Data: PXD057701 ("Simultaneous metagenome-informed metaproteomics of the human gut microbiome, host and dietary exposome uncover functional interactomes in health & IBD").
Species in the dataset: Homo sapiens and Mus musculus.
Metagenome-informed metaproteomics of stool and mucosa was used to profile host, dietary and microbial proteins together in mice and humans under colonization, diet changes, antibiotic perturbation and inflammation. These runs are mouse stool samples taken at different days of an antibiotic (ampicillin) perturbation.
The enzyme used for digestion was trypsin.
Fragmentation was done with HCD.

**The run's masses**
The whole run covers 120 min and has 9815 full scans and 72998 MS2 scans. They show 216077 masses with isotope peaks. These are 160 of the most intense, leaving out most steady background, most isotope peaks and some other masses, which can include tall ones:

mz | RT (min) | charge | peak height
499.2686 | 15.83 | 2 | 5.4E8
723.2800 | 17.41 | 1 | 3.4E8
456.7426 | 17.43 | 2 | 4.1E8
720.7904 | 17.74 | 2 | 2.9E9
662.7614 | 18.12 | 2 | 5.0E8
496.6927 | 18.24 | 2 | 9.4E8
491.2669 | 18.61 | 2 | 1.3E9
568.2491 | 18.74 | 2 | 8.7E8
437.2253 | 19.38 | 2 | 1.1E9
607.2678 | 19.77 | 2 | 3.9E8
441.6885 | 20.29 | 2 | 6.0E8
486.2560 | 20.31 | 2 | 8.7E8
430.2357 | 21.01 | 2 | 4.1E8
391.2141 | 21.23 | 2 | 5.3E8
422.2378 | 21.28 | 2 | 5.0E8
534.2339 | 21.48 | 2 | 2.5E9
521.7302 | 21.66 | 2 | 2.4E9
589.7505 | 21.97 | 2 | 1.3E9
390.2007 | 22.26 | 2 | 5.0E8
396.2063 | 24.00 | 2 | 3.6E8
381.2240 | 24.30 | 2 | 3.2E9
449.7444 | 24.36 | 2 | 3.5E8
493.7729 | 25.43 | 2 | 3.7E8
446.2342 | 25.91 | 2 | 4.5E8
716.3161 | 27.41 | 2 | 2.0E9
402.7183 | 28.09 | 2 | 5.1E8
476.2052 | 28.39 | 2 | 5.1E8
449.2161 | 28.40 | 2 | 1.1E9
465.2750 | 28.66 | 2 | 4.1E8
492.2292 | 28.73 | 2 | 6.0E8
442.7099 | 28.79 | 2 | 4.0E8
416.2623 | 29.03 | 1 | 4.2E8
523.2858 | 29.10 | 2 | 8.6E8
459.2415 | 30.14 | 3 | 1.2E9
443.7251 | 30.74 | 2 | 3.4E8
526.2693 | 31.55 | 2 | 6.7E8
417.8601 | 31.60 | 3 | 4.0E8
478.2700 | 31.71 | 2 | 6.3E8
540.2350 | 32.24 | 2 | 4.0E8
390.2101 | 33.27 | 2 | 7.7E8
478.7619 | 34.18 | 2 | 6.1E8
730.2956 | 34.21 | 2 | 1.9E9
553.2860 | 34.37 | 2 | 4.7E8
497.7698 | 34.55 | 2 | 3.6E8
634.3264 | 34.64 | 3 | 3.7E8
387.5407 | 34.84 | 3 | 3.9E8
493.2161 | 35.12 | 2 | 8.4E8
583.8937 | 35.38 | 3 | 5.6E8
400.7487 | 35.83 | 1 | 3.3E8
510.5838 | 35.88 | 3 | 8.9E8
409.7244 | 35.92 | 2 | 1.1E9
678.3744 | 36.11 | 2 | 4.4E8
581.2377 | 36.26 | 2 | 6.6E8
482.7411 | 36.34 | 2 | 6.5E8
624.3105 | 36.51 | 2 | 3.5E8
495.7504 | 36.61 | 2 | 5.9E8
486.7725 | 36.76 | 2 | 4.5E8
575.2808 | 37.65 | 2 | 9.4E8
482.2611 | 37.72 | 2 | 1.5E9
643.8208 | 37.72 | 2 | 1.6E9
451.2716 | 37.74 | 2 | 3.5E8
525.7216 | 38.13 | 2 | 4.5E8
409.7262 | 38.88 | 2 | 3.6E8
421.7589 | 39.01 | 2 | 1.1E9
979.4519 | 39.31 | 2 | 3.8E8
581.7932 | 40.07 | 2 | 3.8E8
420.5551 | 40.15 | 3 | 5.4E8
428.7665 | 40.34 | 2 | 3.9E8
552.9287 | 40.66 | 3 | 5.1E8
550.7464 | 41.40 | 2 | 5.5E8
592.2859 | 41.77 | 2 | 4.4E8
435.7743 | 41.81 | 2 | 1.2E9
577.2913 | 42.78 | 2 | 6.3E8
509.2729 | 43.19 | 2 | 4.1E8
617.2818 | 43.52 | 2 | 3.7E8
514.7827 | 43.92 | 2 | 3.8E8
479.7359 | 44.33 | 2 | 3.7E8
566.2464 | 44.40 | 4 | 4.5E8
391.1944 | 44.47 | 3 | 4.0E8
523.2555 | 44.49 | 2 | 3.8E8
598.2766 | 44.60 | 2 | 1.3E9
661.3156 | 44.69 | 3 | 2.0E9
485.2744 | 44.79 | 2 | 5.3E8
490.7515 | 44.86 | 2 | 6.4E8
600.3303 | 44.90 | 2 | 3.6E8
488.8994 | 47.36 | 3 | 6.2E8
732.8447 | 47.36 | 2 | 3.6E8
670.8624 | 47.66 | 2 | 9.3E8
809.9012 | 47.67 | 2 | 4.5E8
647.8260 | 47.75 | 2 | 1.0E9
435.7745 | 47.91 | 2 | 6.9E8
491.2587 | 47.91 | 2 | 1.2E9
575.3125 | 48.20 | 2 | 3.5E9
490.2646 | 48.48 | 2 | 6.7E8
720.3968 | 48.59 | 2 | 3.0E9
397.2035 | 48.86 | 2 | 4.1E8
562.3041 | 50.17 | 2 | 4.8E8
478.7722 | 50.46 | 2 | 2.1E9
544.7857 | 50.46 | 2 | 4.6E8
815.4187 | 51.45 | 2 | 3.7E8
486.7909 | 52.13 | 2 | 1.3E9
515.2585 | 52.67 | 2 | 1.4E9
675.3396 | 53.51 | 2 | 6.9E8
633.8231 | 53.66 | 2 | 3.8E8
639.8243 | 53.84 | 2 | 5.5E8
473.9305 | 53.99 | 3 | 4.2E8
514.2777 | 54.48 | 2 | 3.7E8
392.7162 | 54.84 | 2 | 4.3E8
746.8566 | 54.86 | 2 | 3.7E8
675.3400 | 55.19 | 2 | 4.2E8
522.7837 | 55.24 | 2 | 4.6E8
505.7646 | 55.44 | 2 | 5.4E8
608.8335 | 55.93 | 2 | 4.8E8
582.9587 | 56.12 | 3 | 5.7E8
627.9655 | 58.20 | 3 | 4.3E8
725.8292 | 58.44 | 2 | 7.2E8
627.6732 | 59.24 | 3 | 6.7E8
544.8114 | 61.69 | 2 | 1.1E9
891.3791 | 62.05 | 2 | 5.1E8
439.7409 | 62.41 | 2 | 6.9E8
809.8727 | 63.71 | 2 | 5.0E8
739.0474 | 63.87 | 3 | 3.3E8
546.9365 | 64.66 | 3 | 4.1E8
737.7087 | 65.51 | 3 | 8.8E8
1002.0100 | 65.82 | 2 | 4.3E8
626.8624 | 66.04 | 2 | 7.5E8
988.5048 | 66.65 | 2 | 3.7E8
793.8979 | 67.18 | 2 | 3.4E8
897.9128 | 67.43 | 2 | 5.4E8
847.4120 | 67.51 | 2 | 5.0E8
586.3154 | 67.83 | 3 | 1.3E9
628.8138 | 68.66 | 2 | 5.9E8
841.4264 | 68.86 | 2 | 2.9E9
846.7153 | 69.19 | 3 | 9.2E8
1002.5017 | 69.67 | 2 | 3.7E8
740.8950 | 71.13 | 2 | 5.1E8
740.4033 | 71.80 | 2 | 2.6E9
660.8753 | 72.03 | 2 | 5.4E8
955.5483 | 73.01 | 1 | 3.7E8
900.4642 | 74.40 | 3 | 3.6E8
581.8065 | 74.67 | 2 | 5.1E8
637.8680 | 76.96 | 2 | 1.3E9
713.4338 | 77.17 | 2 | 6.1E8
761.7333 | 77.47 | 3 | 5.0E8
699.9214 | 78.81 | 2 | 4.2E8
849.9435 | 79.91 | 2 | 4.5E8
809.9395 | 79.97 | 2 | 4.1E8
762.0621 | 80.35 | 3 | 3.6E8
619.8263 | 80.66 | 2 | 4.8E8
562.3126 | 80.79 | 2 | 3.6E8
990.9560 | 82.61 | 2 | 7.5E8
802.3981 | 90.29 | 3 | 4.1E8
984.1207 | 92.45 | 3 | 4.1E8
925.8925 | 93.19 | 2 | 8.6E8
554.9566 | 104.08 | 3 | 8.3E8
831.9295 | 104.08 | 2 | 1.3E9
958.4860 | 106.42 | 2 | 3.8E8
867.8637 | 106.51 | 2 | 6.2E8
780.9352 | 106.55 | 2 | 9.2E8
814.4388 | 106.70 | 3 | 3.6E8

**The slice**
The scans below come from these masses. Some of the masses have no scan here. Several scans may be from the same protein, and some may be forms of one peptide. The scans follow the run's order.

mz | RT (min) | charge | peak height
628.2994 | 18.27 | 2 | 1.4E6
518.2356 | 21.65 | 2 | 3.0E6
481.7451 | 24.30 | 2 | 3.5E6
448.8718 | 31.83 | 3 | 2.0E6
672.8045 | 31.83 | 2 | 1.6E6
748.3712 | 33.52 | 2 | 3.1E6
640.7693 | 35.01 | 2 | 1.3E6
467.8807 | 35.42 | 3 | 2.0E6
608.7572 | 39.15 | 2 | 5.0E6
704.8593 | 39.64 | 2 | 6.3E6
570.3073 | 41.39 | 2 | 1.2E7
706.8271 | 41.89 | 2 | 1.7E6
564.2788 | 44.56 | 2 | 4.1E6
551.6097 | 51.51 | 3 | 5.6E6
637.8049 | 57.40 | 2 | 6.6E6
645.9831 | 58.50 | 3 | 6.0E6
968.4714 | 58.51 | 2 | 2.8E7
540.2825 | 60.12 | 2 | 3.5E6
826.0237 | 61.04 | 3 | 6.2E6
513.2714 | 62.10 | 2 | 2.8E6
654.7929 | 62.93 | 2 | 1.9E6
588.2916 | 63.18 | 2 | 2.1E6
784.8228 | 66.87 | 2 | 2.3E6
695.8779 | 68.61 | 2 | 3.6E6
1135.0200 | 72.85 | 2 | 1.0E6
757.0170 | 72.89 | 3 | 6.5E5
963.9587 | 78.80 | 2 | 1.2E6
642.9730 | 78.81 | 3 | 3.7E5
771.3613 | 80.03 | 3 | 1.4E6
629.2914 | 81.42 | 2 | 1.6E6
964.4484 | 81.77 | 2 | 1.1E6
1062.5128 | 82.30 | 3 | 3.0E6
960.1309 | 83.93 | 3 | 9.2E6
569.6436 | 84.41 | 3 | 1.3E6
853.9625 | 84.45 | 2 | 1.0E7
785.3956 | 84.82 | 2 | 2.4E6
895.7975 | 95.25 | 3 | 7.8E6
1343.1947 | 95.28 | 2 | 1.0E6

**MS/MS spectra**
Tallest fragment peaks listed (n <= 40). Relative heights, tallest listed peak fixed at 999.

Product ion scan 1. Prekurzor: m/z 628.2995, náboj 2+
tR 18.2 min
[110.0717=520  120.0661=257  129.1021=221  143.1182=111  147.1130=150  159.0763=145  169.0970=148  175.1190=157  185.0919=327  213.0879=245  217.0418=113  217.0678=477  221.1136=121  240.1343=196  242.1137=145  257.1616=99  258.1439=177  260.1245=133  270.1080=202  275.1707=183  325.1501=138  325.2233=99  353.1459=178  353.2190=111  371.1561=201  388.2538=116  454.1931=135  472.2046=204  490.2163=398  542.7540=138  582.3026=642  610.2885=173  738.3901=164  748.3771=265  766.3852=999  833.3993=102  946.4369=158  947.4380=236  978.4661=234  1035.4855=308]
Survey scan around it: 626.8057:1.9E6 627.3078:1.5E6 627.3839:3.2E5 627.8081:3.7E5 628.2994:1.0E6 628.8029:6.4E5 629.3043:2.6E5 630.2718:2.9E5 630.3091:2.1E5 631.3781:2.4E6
Matched peaks: 120.0661 = y1; 221.1136 = y2; 490.2163 = y5; 582.3026 = b6; 766.3852 = b8; 978.4661 = b10; 1035.4855 = b11; 260.1245 = y3-H2O; 472.2046 = y5-H2O; 748.3771 = b8-H2O; 738.3901 = a8; 270.1080 = int. PDG; 371.1561 = int. PDGT; 454.1931 = int. PSPDG
First choice: RPGAAEPSPDGTT - 90%

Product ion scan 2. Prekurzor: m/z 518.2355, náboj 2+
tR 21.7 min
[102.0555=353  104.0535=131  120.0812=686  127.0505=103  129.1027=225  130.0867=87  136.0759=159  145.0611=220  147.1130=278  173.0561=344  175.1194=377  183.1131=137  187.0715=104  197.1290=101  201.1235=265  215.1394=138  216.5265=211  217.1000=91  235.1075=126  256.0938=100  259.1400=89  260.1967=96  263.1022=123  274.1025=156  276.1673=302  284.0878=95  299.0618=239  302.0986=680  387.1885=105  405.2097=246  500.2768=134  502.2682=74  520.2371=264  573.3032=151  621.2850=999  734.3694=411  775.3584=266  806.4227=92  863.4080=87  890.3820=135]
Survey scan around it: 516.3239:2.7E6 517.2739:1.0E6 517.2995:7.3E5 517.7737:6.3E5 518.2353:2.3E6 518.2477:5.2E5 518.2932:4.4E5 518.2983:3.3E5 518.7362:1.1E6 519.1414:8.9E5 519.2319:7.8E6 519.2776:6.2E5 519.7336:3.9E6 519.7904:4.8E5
Matched peaks: 175.1194 = y1; 520.2371 = y4; 621.2850 = y5; 734.3694 = y6; 863.4080 = y7; 173.0561 = b2; 302.0986 = b3; 284.0878 = b3-H2O; 145.0611 = a2; 274.1025 = a3; 197.1290 = int. LT-H2O; 215.1394 = int. LT; 102.0555 = E immonium
First choice: GDELTTDER - 95%

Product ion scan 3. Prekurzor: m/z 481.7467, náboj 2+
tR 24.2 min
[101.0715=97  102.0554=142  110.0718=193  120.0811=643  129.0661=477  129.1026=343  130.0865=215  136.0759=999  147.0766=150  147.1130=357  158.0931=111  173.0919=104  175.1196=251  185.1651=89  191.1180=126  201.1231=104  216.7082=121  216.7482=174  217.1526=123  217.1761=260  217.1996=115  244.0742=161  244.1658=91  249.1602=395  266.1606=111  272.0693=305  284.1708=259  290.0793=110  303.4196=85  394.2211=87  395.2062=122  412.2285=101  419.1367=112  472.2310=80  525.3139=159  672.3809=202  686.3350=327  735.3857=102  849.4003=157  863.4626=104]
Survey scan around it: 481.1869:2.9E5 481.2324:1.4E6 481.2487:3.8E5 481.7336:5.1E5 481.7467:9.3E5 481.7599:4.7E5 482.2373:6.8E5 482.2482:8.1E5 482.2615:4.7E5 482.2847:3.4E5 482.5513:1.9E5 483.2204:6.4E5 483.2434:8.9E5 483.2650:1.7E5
Matched peaks: 147.1130 = y1; 686.3350 = y6; 849.4003 = y7; 129.1026 = y1-H2O; 130.0865 = y1-NH3; 249.1602 = a2; 136.0759 = Y immonium
First choice: LYSTYSTK - 90%

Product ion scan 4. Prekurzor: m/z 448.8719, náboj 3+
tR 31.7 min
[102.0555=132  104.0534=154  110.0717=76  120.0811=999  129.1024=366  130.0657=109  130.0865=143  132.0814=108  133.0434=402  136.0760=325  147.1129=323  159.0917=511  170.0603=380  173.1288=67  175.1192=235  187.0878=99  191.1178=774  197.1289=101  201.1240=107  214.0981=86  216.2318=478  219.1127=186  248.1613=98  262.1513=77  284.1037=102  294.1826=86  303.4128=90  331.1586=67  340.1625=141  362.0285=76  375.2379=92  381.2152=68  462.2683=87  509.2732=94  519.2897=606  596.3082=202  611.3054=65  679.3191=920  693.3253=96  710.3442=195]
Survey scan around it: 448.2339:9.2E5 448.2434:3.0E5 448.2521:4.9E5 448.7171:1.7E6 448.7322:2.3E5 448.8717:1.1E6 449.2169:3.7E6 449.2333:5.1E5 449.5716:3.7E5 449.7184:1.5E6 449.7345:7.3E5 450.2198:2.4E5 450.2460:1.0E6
Matched peaks: 147.1129 = y1; 248.1613 = y2; 611.3054 = y5; 187.0878 = b3++; 129.1024 = y1-H2O; 130.0865 = y1-NH3; 102.0555 = E immonium; 104.0534 = M immonium; 120.0811 = F immonium
First choice: KEDTEMTDFTK - 90%
Probably co-isolated: AFC(+57.02)GSLSR (2+), giving 175.1192 = y1; 219.1127 = b2; 262.1513 = y2; 375.2379 = y3; 462.2683 = y4; 519.2897 = y5; 679.3191 = y6

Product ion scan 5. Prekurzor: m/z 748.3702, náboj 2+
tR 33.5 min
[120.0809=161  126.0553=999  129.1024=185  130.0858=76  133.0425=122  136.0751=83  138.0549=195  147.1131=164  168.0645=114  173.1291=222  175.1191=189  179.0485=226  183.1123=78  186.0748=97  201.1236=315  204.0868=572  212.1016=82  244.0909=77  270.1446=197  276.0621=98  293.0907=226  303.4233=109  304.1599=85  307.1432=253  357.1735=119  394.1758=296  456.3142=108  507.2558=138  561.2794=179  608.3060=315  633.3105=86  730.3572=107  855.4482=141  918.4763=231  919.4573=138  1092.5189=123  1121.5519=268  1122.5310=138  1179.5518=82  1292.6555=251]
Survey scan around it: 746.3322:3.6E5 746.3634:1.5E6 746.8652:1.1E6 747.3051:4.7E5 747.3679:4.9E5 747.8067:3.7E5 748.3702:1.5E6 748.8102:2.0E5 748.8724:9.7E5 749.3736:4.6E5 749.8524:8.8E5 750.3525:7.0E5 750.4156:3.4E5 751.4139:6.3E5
Matched peaks: 147.1131 = y1; 307.1432 = y2; 394.1758 = y3; 507.2558 = y4; 608.3060 = y5; 1121.5519 = y8; 561.2794 = y8++; 201.1236 = b2; 129.1024 = y1-H2O; 130.0858 = y1-NH3; 183.1123 = b2-H2O; 270.1446 = b3-H2O; 357.1735 = b4-H2O; 173.1291 = a2; 133.0425 = C(cam) immonium
First choice: LSSSPN(+203.08)VTISC(+57.02)K - 85%; another sequence or form - 15%

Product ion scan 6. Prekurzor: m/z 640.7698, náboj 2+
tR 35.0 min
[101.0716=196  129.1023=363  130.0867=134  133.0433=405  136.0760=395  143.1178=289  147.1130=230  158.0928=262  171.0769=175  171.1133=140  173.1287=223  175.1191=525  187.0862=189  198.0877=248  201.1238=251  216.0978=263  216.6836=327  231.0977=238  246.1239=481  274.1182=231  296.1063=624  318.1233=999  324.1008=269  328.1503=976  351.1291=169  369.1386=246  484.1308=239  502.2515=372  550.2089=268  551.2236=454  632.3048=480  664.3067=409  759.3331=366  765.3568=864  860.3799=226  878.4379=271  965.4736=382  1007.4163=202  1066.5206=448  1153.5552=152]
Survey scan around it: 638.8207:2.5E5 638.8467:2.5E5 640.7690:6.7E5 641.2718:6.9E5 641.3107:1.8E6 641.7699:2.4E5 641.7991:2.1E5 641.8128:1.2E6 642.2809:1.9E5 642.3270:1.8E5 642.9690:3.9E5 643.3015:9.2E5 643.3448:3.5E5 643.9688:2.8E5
Matched peaks: 147.1130 = y1; 502.2515 = y4; 759.3331 = y6; 860.3799 = y7; 1007.4163 = y8; 274.1182 = b2; 129.1023 = y1-H2O; 130.0867 = y1-NH3; 246.1239 = a2; 133.0433 = C(cam) immonium
First choice: SWM(+15.99)TPC(+57.02)PEEK - 99%
Probably co-isolated: QSTSLTLTC(+57.02)DR (2+), giving 175.1191 = y1; 216.0978 = b2; 551.2236 = y4; 664.3067 = y5; 765.3568 = y6; 878.4379 = y7; 965.4736 = y8; 1066.5206 = y9; 1153.5552 = y10

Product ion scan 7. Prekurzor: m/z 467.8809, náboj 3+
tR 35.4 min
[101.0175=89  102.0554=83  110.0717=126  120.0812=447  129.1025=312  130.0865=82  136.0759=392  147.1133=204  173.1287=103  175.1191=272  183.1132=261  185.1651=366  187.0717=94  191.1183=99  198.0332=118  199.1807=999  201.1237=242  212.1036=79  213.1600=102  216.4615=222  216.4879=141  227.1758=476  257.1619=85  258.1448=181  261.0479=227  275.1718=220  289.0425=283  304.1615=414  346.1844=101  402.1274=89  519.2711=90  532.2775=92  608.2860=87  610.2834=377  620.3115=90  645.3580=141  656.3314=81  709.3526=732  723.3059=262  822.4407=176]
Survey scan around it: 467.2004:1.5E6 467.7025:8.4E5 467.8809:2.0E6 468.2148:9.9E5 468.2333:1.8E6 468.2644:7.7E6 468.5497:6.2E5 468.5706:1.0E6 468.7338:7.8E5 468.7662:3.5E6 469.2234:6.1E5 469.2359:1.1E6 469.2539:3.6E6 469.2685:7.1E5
Matched peaks: 175.1191 = y1; 519.2711 = y4; 656.3314 = y5; 102.0554 = a1; 201.1237 = a2; 110.0717 = H immonium
First choice: EVDAAEMHAIC(+57.02)R - 90%

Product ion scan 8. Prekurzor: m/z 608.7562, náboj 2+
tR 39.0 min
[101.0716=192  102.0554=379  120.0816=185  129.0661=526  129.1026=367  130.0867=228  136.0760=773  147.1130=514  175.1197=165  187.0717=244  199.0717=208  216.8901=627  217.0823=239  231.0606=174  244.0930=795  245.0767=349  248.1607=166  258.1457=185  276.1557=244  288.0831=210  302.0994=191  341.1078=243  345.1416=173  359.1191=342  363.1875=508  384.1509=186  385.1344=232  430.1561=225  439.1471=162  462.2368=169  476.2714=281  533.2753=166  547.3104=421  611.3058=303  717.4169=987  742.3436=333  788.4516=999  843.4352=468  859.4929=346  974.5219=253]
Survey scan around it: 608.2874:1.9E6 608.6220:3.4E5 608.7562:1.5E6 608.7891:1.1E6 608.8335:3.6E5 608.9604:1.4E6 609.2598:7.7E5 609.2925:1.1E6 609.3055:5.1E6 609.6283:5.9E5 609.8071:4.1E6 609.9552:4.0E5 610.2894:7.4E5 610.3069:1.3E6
Compared with scan 4, this peptide measures about 128.10 Da lighter. Recurring here: scan 4's y1, y2 and y5.
Matched peaks: 147.1130 = y1; 248.1607 = y2; 611.3058 = y5; 742.3436 = y6; 245.0767 = b2; 129.1026 = y1-H2O; 130.0867 = y1-NH3; 102.0554 = a1; 217.0823 = a2; 120.0816 = F immonium
First choice: EDTEMTDFTK - 99%

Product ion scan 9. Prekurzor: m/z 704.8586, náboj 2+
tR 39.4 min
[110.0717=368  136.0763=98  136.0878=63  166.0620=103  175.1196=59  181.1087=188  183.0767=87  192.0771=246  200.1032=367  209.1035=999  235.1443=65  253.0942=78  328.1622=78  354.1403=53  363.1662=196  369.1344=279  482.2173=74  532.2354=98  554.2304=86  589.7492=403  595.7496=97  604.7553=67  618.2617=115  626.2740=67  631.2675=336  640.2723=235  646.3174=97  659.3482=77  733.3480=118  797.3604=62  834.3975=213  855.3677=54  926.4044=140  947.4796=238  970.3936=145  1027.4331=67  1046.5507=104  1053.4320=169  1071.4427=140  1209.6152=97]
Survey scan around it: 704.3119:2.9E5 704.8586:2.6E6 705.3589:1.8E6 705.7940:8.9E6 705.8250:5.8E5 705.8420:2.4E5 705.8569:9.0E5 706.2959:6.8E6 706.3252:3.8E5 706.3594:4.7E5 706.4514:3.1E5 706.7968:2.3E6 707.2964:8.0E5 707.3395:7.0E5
Matched peaks: 175.1196 = y1; 646.3174 = y6; 733.3480 = y7; 834.3975 = y8; 947.4796 = y9; 1046.5507 = y10; 1209.6152 = y11; 200.1032 = b2; 363.1662 = b3; 532.2354 = y5-NH3; 183.0767 = b2-NH3; 659.3482 = b6-NH3; 136.0763 = Y immonium
First choice: AQYVLTSPEASSR - 99%

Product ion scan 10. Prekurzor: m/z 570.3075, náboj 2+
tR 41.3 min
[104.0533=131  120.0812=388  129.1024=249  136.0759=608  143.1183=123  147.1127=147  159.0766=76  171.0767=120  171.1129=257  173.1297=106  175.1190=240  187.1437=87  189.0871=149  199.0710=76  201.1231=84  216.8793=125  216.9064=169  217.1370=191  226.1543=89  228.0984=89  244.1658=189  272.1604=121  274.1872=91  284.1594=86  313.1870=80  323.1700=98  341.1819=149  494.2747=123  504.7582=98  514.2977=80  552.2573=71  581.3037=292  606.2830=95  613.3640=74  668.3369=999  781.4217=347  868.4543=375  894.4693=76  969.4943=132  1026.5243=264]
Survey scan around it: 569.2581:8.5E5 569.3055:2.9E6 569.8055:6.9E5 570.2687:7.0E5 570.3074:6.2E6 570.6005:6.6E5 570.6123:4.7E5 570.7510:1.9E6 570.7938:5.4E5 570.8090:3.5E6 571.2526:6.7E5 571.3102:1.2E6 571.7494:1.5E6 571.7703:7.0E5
Matched peaks: 175.1190 = y1; 274.1872 = y2; 494.2747 = y4; 581.3037 = y5; 668.3369 = y6; 781.4217 = y7; 868.4543 = y8; 969.4943 = y9; 1026.5243 = y10; 171.1129 = b2; 272.1604 = b3; 504.7582 = y10-H2O++; 341.1819 = b4-H2O; 143.1183 = a2; 244.1658 = a3; 159.0766 = int. GT; 171.0767 = int. TS-H2O; 173.1297 = int. SL-CO; 189.0871 = int. TS; 201.1231 = int. SL; 136.0759 = Y immonium
First choice: LGTSLSSGYVR - 99%

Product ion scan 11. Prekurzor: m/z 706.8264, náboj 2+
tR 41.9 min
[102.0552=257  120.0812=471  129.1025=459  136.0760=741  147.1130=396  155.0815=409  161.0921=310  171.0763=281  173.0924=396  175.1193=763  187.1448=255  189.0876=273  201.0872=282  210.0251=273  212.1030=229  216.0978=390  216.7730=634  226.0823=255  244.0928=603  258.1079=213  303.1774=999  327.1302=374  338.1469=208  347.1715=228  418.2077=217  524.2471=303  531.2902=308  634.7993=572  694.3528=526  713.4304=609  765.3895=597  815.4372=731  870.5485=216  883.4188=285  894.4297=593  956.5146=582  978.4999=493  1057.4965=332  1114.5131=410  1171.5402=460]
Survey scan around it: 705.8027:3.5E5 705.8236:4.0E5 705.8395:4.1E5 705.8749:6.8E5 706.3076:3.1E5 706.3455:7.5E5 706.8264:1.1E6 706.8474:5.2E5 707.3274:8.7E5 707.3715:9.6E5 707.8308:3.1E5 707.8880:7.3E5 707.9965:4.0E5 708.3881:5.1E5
Matched peaks: 175.1193 = y1; 894.4297 = y7; 1057.4965 = y8; 1114.5131 = y9; 1171.5402 = y10; 634.7993 = y11++; 338.1469 = b5-H2O; 212.1030 = int. PGG; 136.0760 = Y immonium
First choice: GSPGGYSHDSRHR - 99%

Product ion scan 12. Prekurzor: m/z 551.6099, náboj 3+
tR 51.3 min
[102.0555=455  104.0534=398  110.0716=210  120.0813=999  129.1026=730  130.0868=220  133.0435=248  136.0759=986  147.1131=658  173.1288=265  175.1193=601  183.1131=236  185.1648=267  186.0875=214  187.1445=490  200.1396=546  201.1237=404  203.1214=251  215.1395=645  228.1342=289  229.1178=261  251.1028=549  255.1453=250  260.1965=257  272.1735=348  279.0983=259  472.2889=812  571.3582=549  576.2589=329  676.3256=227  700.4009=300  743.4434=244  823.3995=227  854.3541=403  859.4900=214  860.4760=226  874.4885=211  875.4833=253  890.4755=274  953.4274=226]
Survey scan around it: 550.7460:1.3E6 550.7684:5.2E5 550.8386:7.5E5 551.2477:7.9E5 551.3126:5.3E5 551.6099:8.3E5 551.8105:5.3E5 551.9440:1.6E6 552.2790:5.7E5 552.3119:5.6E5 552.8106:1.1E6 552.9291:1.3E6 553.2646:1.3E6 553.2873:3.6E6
Matched peaks: 175.1193 = y1; 272.1735 = y2; 472.2889 = y4; 571.3582 = y5; 700.4009 = y6; 854.3541 = b7; 953.4274 = b8; 255.1453 = y2-NH3; 228.1342 = y4-NH3++; 102.0555 = E immonium; 110.0716 = H immonium
First choice: SELHEEEVEVSLPR - 90%

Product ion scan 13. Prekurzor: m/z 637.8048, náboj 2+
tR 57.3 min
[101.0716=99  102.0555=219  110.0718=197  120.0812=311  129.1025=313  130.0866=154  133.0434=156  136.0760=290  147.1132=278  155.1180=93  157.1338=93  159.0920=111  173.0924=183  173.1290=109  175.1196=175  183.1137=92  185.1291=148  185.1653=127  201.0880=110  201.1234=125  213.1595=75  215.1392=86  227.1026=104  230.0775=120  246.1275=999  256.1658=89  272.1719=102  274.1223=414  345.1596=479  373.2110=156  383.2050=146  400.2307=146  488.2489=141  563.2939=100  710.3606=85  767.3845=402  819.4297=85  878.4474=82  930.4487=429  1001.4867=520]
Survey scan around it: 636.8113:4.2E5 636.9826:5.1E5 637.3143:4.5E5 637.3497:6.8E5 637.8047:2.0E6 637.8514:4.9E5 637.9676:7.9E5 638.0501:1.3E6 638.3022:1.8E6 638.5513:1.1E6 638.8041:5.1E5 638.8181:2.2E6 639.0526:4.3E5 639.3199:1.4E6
Matched peaks: 175.1196 = y1; 400.2307 = y3; 563.2939 = y4; 710.3606 = y5; 767.3845 = y6; 930.4487 = y7; 1001.4867 = y8; 274.1223 = b2; 345.1596 = b3; 383.2050 = y3-NH3; 133.0434 = a1; 246.1275 = a2; 157.1338 = int. LA-CO; 185.1291 = int. LA; 101.0716 = Q immonium; 120.0812 = F immonium; 136.0760 = Y immonium
First choice: C(+57.02)LAYGFYPQR - 99%

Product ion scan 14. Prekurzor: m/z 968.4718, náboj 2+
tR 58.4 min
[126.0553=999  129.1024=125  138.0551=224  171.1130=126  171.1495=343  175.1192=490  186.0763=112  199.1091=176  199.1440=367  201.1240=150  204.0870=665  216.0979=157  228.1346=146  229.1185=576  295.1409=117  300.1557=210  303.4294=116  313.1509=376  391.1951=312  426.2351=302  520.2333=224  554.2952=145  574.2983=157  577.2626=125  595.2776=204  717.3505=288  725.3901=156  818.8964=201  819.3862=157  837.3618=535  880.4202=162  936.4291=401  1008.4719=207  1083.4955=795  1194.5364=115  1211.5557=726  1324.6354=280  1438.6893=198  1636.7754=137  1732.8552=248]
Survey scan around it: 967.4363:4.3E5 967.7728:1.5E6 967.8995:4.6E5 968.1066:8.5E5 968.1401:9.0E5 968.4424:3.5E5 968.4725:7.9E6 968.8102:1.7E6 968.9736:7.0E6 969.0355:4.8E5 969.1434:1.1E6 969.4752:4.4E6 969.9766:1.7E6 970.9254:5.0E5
Matched peaks: 175.1192 = y1; 391.1951 = y3; 520.2333 = y4; 837.3618 = y5; 936.4291 = y6; 1083.4955 = y7; 1211.5557 = y8; 1324.6354 = y9; 1438.6893 = y10; 1636.7754 = y12; 818.8964 = y12++; 229.1185 = b2; 300.1557 = b3; 725.3901 = b7; 1194.5364 = y8-NH3; 595.2776 = b6-NH3; 201.1240 = a2; 171.1130 = int. PT-CO; 199.1091 = int. PT; 216.0979 = int. TN; 228.1346 = int. NL; 295.1409 = int. PTN-H2O; 313.1509 = int. PTN; 426.2351 = int. PTNL; 554.2952 = int. PTNLQ
First choice: LDAPTNLQFVN(+203.08)ETDR - 90%

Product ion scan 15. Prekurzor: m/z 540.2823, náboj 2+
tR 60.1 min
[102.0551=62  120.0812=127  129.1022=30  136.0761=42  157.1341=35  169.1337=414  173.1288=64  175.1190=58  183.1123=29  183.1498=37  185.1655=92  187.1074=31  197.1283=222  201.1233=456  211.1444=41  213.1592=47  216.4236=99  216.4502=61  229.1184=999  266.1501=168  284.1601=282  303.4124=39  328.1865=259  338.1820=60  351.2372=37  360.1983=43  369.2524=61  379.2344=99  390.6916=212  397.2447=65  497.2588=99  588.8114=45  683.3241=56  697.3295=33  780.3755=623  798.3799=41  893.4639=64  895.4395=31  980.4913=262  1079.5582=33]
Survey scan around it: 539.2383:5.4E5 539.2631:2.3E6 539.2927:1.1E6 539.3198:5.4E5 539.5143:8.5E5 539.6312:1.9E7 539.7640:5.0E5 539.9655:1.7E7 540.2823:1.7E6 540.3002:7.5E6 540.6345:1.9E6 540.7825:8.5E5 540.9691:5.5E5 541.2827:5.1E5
Matched peaks: 175.1190 = y1; 360.1983 = y3; 497.2588 = y4; 683.3241 = y6; 780.3755 = y7; 390.6916 = y7++; 893.4639 = y8; 980.4913 = y9; 187.1074 = b2; 397.2447 = b4; 379.2344 = b4-H2O; 369.2524 = a4; 1079.5582 = parent; 102.0551 = E immonium
First choice: VSLPGEHGQR - 99%

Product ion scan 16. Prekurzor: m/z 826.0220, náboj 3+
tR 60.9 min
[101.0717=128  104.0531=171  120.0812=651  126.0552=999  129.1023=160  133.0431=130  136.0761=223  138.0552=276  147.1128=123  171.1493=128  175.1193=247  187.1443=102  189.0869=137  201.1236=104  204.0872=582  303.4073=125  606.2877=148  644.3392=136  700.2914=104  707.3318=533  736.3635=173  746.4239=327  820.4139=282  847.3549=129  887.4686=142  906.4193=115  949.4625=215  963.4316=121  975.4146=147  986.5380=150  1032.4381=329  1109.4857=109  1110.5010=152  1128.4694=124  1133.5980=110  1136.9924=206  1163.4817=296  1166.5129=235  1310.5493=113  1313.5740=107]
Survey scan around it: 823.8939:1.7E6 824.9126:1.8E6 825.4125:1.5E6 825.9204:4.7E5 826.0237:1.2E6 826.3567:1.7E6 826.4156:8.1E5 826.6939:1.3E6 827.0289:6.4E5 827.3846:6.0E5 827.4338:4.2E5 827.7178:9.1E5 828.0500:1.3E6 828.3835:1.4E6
Matched peaks: 175.1193 = y1; 606.2877 = y3; 707.3318 = y4; 820.4139 = y5; 949.4625 = y6; 1109.4857 = y7; 1166.5129 = y8; 1313.5740 = y9; 700.2914 = b7; 847.3549 = b8; 975.4146 = b9; 1032.4381 = b10; 1163.4817 = b11; 1310.5493 = b12; 189.0869 = a2; 101.0717 = Q immonium; 104.0531 = M immonium; 120.0812 = F immonium; 133.0431 = C(cam) immonium
First choice: DTTGSHTFQGMFGC(+57.02)EITNN(+203.08)R - 45%; DTTGSHTFQGMFGC(+57.02)EITN(+203.08)NR - 45%
Too few site-determining ions to place the modification firmly.

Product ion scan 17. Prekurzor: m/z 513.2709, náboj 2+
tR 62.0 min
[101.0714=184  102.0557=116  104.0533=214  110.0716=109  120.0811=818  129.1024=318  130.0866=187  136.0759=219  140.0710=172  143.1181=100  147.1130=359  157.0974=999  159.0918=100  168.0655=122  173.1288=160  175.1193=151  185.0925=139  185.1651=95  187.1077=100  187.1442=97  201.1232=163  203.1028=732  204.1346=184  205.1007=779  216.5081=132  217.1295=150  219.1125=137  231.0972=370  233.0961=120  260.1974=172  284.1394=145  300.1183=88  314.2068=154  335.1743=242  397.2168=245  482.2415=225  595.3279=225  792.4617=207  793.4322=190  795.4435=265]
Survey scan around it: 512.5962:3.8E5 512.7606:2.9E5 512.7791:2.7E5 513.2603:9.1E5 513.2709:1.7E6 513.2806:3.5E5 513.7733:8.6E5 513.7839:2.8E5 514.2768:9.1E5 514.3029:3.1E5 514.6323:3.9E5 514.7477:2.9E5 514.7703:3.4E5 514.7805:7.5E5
Matched peaks: 147.1130 = y1; 204.1346 = y2; 335.1743 = y3; 482.2415 = y4; 595.3279 = y5; 795.4435 = y7; 231.0972 = b2; 129.1024 = y1-H2O; 130.0866 = y1-NH3; 187.1077 = y2-NH3; 300.1183 = b3-H2O; 203.1028 = a2; 173.1288 = int. SI-CO; 201.1232 = int. SI; 314.2068 = int. SIL; 102.0557 = E immonium; 104.0533 = M immonium; 120.0811 = F immonium
First choice: TESILFMGK - 99%

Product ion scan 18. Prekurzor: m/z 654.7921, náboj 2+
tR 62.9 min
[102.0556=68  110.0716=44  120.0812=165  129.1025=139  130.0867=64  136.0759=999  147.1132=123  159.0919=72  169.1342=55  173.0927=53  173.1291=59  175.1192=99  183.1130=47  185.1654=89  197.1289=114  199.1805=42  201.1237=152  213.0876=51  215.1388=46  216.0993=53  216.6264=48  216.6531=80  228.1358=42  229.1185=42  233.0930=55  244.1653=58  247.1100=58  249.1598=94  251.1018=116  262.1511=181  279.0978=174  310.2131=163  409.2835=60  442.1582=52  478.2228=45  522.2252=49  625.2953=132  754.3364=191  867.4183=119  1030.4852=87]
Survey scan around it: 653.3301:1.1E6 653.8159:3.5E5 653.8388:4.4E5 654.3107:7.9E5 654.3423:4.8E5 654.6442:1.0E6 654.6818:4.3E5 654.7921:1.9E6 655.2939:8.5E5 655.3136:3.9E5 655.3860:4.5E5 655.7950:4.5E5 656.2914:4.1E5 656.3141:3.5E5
Matched peaks: 175.1192 = y1; 262.1511 = y2; 478.2228 = y4; 625.2953 = y5; 754.3364 = y6; 867.4183 = y7; 1030.4852 = y8; 279.0978 = b2; 442.1582 = b3; 251.1018 = a2; 102.0556 = E immonium; 120.0812 = F immonium; 136.0759 = Y immonium
First choice: YDYLEFTDSR - 99%

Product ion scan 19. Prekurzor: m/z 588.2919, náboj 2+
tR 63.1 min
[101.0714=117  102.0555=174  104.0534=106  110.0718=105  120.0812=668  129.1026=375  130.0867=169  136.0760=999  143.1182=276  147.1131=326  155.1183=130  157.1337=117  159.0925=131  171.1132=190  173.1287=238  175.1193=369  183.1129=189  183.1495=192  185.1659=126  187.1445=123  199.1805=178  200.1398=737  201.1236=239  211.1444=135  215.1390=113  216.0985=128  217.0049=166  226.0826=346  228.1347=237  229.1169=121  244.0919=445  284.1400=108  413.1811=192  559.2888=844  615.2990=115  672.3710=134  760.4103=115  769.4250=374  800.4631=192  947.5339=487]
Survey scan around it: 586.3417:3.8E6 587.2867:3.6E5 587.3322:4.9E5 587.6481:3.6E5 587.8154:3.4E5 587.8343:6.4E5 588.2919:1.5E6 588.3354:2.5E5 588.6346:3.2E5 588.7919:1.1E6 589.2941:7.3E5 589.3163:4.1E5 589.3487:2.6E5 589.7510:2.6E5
Matched peaks: 147.1131 = y1; 559.2888 = y4; 672.3710 = y5; 769.4250 = y6; 244.0919 = b2; 129.1026 = y1-H2O; 130.0867 = y1-NH3; 226.0826 = b2-H2O; 102.0555 = a1; 216.0985 = a2; 413.1811 = int. PWE; 136.0760 = Y immonium; 159.0925 = W immonium
First choice: ENYPLPWEK - 99%

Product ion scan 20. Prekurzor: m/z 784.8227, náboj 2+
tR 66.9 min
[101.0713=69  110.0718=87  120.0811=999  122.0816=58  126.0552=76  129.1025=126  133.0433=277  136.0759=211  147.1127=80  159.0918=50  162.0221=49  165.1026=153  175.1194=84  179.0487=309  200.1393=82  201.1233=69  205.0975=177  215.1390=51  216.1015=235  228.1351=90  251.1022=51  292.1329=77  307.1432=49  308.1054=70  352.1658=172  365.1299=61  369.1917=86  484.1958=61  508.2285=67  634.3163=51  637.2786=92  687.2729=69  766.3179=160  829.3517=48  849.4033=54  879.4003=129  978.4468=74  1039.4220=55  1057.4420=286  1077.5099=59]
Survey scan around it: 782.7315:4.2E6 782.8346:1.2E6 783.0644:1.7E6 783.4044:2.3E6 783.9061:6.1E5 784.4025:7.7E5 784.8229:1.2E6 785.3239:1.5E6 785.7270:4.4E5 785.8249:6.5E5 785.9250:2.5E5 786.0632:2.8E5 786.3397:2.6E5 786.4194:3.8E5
Matched peaks: 179.0487 = y1; 292.1329 = y2; 687.2729 = y5; 829.3517 = y7; 1057.4420 = y9; 205.0975 = b2; 352.1658 = b3; 308.1054 = int. FC(+57.02); 365.1299 = int. GFC(+57.02); 637.2786 = int. PMAAHE; 110.0718 = H immonium; 120.0811 = F immonium; 133.0433 = C(cam) immonium
First choice: FGFC(+57.02)PMAAHEEIC(+57.02) - 99%

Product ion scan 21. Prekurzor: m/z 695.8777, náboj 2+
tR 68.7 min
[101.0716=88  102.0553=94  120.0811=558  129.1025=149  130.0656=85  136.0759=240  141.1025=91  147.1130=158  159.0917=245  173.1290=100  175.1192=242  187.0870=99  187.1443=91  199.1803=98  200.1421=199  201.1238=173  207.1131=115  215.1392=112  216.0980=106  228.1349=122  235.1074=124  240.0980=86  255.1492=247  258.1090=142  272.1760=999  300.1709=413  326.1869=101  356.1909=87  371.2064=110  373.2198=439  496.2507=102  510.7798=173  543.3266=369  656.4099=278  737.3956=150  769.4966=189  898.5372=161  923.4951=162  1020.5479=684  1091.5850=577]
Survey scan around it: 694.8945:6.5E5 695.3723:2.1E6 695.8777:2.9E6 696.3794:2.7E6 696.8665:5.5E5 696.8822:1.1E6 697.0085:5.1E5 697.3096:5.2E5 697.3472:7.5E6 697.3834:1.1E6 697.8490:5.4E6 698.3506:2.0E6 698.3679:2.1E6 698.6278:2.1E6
Matched peaks: 175.1192 = y1; 496.2507 = y4; 737.3956 = y6; 923.4951 = y8; 1020.5479 = y9; 510.7798 = y9++; 1091.5850 = y10; 300.1709 = b2; 371.2064 = b3; 272.1760 = a2; 187.1443 = int. LT-CO; 215.1392 = int. LT; 228.1349 = int. VQ; 101.0716 = Q immonium; 136.0759 = Y immonium; 159.0917 = W immonium
First choice: WIAPSVQLTGYR - 99%

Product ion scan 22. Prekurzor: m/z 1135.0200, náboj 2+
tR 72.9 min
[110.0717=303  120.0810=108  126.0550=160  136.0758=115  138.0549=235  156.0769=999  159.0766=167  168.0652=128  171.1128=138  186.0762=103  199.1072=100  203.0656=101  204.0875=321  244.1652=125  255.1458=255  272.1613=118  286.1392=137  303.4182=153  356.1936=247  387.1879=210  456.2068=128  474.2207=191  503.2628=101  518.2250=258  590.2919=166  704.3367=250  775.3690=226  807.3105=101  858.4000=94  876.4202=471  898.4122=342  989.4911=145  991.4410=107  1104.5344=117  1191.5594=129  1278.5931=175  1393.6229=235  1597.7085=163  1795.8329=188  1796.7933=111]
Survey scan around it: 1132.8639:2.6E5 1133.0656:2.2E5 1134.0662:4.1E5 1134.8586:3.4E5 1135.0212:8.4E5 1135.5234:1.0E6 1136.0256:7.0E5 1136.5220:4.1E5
Matched peaks: 156.0769 = y1; 255.1458 = y2; 356.1936 = y3; 503.2628 = y4; 590.2919 = y5; 704.3367 = y6; 775.3690 = y7; 1104.5344 = y10; 1191.5594 = y11; 1278.5931 = y12; 1597.7085 = y15; 1795.8329 = y17; 898.4122 = y17++; 159.0766 = b2; 272.1613 = b3; 387.1879 = b4; 474.2207 = b5; 876.4202 = b9; 991.4410 = b10; 1393.6229 = b14; 456.2068 = b5-H2O; 858.4000 = b9-H2O; 244.1652 = a3; 171.1128 = int. GL; 199.1072 = int. PT; 203.0656 = int. DS; 286.1392 = int. GLD; 518.2250 = int. PTGFD; 110.0717 = H immonium; 120.0810 = F immonium
First choice: TGLDSPTGFDSSDITANSFTVH - 99%

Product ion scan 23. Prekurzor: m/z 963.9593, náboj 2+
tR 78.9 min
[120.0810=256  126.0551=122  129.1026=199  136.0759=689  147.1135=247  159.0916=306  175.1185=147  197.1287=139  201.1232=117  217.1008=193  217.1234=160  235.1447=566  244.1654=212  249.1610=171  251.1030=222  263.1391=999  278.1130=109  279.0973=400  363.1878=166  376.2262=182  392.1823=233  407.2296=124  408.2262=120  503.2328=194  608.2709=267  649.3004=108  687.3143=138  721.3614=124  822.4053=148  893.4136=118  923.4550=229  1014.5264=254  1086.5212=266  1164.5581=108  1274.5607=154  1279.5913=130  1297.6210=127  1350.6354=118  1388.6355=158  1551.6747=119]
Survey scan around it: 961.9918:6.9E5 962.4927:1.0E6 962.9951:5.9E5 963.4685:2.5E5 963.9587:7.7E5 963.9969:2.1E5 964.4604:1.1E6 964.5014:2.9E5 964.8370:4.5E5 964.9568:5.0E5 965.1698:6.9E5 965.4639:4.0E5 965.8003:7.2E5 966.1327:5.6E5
Matched peaks: 147.1135 = y1; 608.2709 = y6; 721.3614 = y7; 822.4053 = y8; 923.4550 = y9; 1086.5212 = y10; 1274.5607 = y12; 1388.6355 = y13; 1551.6747 = y14; 263.1391 = b2; 376.2262 = b3; 129.1026 = y1-H2O; 235.1447 = a2; 278.1130 = int. YN; 136.0759 = Y immonium
First choice: VYIYNGMYTTLGDMTGK - 99%

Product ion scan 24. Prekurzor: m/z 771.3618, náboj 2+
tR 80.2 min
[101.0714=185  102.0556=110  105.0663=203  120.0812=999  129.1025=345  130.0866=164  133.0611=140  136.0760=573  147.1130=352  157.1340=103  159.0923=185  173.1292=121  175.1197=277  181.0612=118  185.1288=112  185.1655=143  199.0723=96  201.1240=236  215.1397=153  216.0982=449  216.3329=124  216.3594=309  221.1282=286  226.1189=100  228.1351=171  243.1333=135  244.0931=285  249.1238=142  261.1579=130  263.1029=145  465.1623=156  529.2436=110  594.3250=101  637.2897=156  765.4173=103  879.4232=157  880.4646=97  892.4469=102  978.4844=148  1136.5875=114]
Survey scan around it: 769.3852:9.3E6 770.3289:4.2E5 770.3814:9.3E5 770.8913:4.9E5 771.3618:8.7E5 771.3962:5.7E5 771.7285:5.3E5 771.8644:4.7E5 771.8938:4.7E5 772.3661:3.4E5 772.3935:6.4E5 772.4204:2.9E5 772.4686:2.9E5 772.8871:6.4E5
Matched peaks: none made
First choice: no confident match

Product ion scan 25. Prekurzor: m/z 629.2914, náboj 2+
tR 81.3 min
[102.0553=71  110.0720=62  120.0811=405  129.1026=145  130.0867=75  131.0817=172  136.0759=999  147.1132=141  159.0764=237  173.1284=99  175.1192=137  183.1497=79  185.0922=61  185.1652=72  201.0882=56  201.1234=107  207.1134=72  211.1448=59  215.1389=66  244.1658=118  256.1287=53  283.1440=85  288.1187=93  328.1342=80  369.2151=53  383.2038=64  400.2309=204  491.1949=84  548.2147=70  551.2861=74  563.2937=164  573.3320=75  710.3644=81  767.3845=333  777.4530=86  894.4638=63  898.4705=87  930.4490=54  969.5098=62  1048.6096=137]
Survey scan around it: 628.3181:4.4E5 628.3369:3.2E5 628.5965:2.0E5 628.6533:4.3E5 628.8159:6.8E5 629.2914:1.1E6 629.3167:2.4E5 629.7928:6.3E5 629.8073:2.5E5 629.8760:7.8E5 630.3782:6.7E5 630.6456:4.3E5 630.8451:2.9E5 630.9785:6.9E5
Against scan 13, the neutral mass is about 17.03 Da lighter. Recurring here: that scan's y1, y3, y4, y5, y6 and y7. Moved by the same mass: that scan's b3 to 328.1342.
Matched peaks: 175.1192 = y1; 400.2309 = y3; 563.2937 = y4; 710.3644 = y5; 767.3845 = y6; 930.4490 = y7; 328.1342 = b3; 491.1949 = b4; 548.2147 = b5; 383.2038 = y3-NH3; 120.0811 = F immonium; 136.0759 = Y immonium
First choice: C(+39.99)LAYGFYPQR - 70%; another sequence or form - 30%

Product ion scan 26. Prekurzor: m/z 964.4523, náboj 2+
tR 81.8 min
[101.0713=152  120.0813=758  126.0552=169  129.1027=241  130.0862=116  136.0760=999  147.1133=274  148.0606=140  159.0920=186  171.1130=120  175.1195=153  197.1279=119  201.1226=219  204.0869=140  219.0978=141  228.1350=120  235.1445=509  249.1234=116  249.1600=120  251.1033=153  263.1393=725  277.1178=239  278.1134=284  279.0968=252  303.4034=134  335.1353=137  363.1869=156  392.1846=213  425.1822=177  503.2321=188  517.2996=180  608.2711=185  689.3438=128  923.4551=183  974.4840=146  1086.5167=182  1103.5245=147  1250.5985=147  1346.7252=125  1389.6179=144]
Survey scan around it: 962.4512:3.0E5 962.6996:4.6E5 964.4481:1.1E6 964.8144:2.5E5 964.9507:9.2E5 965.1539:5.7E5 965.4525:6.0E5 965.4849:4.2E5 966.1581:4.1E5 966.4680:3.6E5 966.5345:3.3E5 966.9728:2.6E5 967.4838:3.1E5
Compared with scan 23, this peptide measures about 0.99 Da heavier. Shared peaks include that scan's b2, y1, y6, y9 and y10. Moved by the same mass: scan 23's y13 to 1389.6179.
Matched peaks: 147.1133 = y1; 608.2711 = y6; 923.4551 = y9; 1086.5167 = y10; 1389.6179 = y13; 263.1393 = b2; 129.1027 = y1-H2O; 130.0862 = y1-NH3; 235.1445 = a2; 392.1846 = int. IYN(+0.98); 136.0760 = Y immonium
First choice: VYIYN(+0.98)GMYTTLGDMTGK - 75%; another sequence or form - 25%

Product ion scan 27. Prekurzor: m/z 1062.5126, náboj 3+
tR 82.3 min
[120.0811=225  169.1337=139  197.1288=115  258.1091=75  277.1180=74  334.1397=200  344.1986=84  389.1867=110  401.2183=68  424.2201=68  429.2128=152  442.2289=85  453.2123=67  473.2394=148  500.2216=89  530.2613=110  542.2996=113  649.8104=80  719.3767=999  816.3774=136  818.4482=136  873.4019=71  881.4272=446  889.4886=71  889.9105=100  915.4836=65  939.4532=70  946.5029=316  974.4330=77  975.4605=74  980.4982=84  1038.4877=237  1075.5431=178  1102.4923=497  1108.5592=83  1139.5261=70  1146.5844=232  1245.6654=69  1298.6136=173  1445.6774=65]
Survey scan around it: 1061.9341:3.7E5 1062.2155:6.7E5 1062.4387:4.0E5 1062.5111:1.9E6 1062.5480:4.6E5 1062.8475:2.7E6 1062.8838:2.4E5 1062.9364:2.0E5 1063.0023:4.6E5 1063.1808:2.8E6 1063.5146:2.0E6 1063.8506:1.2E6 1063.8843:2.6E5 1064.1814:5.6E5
Matched peaks: 424.2201 = y7++; 946.5029 = y8; 1075.5431 = y9
First choice: C(+57.02)C(+57.02)SIVDSKGNEVAQVGM(+15.99)MKEVEELIESK - 15%; EGVEC(+57.02)EVINMRTIRPMDM(+15.99)ETIEASVMK as its M+1 isotope - 10%; EGVEC(+57.02)EVINMRTIRPMDMETIEASVM(+15.99)K as its M+1 isotope - 10%; EGVEC(+57.02)EVINMRTIRPM(+15.99)DMETIEASVMK as its M+1 isotope - 10%; another sequence or form - 55%

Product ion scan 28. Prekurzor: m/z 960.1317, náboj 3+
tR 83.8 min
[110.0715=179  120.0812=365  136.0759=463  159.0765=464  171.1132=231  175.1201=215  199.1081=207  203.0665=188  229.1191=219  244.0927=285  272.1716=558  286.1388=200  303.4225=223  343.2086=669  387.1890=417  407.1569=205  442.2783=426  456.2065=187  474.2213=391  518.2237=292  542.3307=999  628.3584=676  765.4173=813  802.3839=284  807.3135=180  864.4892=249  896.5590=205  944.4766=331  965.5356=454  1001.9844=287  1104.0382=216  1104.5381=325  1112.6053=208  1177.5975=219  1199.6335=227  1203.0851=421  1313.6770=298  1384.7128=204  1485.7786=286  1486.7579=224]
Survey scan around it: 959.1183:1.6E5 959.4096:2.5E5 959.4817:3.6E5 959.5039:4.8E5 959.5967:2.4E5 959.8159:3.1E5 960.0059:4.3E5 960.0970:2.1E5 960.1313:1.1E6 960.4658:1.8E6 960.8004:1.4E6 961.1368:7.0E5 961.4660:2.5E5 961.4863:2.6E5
Against scan 22, this peptide measures about 609.35 Da heavier. The peaks in common include that scan's b2, b4 and b5. Shifted by that mass: that scan's y1 to 765.4173 (y6 here), y2 to 864.4892 (y7 here), y3 to 965.5356 (y8 here), y4 to 1112.6053 (y9 here), y5 to 1199.6335 (y10 here).
Matched peaks: 175.1201 = y1; 272.1716 = y2; 343.2086 = y3; 442.2783 = y4; 628.3584 = y5; 765.4173 = y6; 864.4892 = y7; 965.5356 = y8; 1112.6053 = y9; 1199.6335 = y10; 1313.6770 = y11; 1384.7128 = y12; 1485.7786 = y13; 944.4766 = y17++; 1001.9844 = y18++; 1104.0382 = y20++; 1203.0851 = y22++; 159.0765 = b2; 387.1890 = b4; 474.2213 = b5; 456.2065 = b5-H2O; 171.1132 = int. GL; 199.1081 = int. PT; 203.0665 = int. DS; 229.1191 = int. LD; 286.1388 = int. GLD; 407.1569 = int. GFDS; 518.2237 = int. PTGFD; 110.0715 = H immonium; 120.0812 = F immonium; 1104.5381 = y20++ 13C
First choice: TGLDSPTGFDSSDITANSFTVHWVAPR - 99%

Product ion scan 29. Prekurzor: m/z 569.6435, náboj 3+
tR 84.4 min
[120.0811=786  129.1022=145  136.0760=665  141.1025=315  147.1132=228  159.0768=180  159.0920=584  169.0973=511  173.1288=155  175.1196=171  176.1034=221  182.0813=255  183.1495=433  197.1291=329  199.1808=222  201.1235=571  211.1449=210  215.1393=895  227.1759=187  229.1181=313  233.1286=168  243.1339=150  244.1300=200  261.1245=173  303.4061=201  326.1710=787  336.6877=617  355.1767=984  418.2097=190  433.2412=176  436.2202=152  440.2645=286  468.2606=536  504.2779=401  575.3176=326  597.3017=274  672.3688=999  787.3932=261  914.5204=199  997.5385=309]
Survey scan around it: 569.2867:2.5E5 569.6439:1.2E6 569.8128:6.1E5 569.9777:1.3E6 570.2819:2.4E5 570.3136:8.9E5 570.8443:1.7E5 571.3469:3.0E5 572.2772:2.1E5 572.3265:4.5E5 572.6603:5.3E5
Matched peaks: 147.1132 = y1; 433.2412 = y4; 504.2779 = y5; 575.3176 = y6; 672.3688 = y7; 336.6877 = y7++; 787.3932 = y8; 997.5385 = y10; 243.1339 = b2; 597.3017 = b5; 129.1022 = y1-H2O; 244.1300 = y5-NH3++; 215.1393 = a2; 326.1710 = int. PLD; 355.1767 = int. PAW; 468.2606 = int. IPAW; 159.0920 = W immonium
First choice: EIPAWIPLDPAAANTK - 99%

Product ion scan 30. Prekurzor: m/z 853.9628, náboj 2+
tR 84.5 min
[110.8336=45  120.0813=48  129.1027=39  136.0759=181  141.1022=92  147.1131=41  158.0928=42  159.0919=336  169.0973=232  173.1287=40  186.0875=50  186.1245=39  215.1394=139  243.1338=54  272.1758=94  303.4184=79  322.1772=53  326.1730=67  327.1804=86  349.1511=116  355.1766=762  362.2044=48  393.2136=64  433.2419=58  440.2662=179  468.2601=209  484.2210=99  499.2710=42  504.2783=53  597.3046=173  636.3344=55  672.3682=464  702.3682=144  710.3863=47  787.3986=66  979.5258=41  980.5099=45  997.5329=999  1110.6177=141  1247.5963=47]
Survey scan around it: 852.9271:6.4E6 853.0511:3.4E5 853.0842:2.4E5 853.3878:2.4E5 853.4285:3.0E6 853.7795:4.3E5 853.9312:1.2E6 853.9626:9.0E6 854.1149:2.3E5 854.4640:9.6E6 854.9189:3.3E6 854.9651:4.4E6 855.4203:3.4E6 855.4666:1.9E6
Same neutral mass as scan 29, at another charge and at about the same time. Shared peaks include that scan's b2, b5, y1, y4, y5, y7, y8 and y10.
Matched peaks: 147.1131 = y1; 362.2044 = y3; 433.2419 = y4; 504.2783 = y5; 672.3682 = y7; 787.3986 = y8; 997.5329 = y10; 499.2710 = y10++; 1110.6177 = y11; 243.1338 = b2; 597.3046 = b5; 710.3863 = b6; 129.1027 = y1-H2O; 979.5258 = y10-H2O; 980.5099 = y10-NH3; 322.1772 = b3-H2O; 393.2136 = b4-H2O; 215.1394 = a2; 141.1022 = int. PA-CO; 158.0928 = int. AN-CO; 169.0973 = int. PA; 186.0875 = int. AN; 326.1730 = int. PLD; 355.1766 = int. PAW; 468.2601 = int. IPAW; 159.0919 = W immonium
First choice: EIPAWIPLDPAAANTK - 99%

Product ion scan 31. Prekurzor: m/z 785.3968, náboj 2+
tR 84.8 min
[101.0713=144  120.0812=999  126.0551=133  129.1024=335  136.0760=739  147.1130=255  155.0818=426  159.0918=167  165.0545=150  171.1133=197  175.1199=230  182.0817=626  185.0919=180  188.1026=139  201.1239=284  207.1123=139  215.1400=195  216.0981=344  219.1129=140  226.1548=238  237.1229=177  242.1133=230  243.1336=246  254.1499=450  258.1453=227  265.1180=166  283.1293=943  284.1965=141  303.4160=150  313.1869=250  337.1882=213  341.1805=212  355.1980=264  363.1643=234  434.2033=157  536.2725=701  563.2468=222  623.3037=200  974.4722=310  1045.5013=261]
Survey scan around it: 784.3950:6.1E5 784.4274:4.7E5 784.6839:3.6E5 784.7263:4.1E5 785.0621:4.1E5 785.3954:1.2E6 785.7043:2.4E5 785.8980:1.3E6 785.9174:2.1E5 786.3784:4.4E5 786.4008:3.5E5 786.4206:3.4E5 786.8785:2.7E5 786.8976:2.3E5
Matched peaks: 182.0817 = y1; 283.1293 = y2; 536.2725 = y5; 623.3037 = y6; 216.0981 = b2; 363.1643 = b3; 434.2033 = b4; 563.2468 = b5; 265.1180 = y2-H2O; 188.1026 = a2; 155.0818 = int. PG; 171.1133 = int. GL; 185.0919 = int. SP; 201.1239 = int. LS; 215.1400 = int. IT; 219.1129 = int. FA; 242.1133 = int. SPG; 243.1336 = int. EI; 254.1499 = int. PGV; 258.1453 = int. GLS; 341.1805 = int. SPGV; 355.1980 = int. GLSP; 120.0812 = F immonium; 136.0760 = Y immonium
First choice: NTFAEITGLSPGVTY - 99%

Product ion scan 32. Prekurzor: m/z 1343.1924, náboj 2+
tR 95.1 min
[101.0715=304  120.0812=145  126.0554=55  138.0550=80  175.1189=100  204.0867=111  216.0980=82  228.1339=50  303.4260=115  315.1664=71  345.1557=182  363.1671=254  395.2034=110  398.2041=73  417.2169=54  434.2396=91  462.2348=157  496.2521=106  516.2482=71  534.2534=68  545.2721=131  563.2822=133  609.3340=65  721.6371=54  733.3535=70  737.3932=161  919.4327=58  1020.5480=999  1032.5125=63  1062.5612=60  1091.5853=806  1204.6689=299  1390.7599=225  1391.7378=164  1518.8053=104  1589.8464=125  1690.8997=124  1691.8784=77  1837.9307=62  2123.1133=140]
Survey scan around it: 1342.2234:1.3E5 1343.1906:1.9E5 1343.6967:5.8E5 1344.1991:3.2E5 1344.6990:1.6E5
Relative to scan 21, this peptide measures about 1294.63 Da heavier. Recurring here: scan 21's y1, y4, y6, y9 and y10.
Matched peaks: 175.1189 = y1; 395.2034 = y3; 496.2521 = y4; 609.3340 = y5; 737.3932 = y6; 1020.5480 = y9; 1091.5853 = y10; 1204.6689 = y11; 1390.7599 = y12; 1518.8053 = y13; 1589.8464 = y14; 1690.8997 = y15; 363.1671 = b3; 462.2348 = b4; 563.2822 = b5; 345.1557 = b3-H2O; 545.2721 = b5-H2O; 434.2396 = a4; 216.0980 = int. SQ; 228.1339 = int. QV; 315.1664 = int. SQV; 534.2534 = int. PTSFT; 101.0715 = Q immonium; 120.0812 = F immonium
First choice: FSQVTPTSFTAQWIAPSVQLTGYR - 99%

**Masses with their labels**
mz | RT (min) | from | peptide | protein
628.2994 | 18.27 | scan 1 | RPGAAEPSPDGTT | Fn1
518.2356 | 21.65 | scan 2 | GDELTTDER | Zzef1
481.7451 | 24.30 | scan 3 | LYSTYSTK | Gpld1
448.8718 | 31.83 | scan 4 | KEDTEMTDFTK | Serpini2
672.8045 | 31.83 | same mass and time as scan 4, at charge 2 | KEDTEMTDFTK | Serpini2
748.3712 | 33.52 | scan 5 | LSSSPN(+203.08)VTISC(+57.02)K | Gpld1
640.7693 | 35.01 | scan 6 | SWM(+15.99)TPC(+57.02)PEEK | Gpld1
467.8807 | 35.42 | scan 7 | EVDAAEMHAIC(+57.02)R | Sod3
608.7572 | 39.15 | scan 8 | EDTEMTDFTK | Serpini2
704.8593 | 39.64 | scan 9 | AQYVLTSPEASSR | Gpld1
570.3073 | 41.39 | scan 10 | LGTSLSSGYVR | Gpld1
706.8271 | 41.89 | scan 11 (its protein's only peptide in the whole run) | GSPGGYSHDSRHR | CACNB4 (rests on one peptide)
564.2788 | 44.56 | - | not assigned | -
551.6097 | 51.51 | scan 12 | SELHEEEVEVSLPR | Serpini2
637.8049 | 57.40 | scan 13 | C(+57.02)LAYGFYPQR | Azgp1
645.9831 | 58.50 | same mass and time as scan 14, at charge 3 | LDAPTNLQFVN(+203.08)ETDR | Fn1
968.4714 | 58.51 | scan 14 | LDAPTNLQFVN(+203.08)ETDR | Fn1
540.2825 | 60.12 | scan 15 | VSLPGEHGQR | Fn1
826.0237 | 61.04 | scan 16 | DTTGSHTFQGMFGC(+57.02)EITNN(+203.08)R (site uncertain) | Azgp1
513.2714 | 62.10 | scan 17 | TESILFMGK | Serpini2
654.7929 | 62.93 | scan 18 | YDYLEFTDSR | Zzef1
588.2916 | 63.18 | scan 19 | ENYPLPWEK | Gpld1
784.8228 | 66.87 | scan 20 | FGFC(+57.02)PMAAHEEIC(+57.02) | Fn1
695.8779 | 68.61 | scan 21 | WIAPSVQLTGYR | Fn1
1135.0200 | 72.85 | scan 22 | TGLDSPTGFDSSDITANSFTVH | Fn1
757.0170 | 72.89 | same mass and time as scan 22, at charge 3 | TGLDSPTGFDSSDITANSFTVH | Fn1
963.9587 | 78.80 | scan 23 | VYIYNGMYTTLGDMTGK | Gpld1
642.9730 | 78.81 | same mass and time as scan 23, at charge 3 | VYIYNGMYTTLGDMTGK | Gpld1
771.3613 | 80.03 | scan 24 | not assigned | -
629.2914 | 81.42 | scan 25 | C(+39.99)LAYGFYPQR (uncertain) | Azgp1, if the peptide is right
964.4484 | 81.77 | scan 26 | VYIYN(+0.98)GMYTTLGDMTGK (uncertain) | Gpld1, if the peptide is right
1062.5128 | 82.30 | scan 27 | C(+57.02)C(+57.02)SIVDSKGNEVAQVGM(+15.99)MKEVEELIESK (only a guess) | -
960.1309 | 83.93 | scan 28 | TGLDSPTGFDSSDITANSFTVHWVAPR | Fn1
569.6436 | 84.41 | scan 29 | EIPAWIPLDPAAANTK | Azgp1
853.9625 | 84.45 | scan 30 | EIPAWIPLDPAAANTK | Azgp1
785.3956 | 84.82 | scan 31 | NTFAEITGLSPGVTY | Fn1
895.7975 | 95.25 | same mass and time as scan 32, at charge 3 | FSQVTPTSFTAQWIAPSVQLTGYR | Fn1
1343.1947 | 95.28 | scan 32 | FSQVTPTSFTAQWIAPSVQLTGYR | Fn1

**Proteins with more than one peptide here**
- Scans 1, 14, 15, 20, 21, 22, 28, 31 and 32: 9 peptides of Fibronectin (Fn1, P11276, Mus musculus). These scans cover residues 458-470, 943-952, 958-972, 996-1010, 1446-1472, 1820-1843 and 2425-2437 of its 2477 residues.
- Scans 2 and 18: 2 peptides of Zinc finger ZZ-type and EF-hand domain-containing protein 1 (Zzef1, Q5SSH7, Mus musculus). These scans cover residues 1135-1144 and 2468-2476 of its 2924 residues.
- Scans 3, 5, 6, 9, 10, 19 and 23: 7 peptides of Phosphatidylinositol-glycan-specific phospholipase D (Gpld1, O70362, Mus musculus). These scans cover residues 102-110, 224-231, 491-502, 643-653, 755-771 and 774-796 of its 837 residues. Scan 26 may belong here too.
- Scans 4, 8, 12 and 17: 4 peptides of Serpin I2 (Serpini2, Q9JK88, Mus musculus). These scans cover residues 195-205, 276-289 and 380-388 of its 405 residues.
- Scans 13, 16, 29 and 30: 3 peptides of Zinc-alpha-2-glycoprotein (Azgp1, Q64726, Mus musculus). These scans cover residues 105-124, 145-160 and 220-229 of its 307 residues. Scan 25 may belong here too.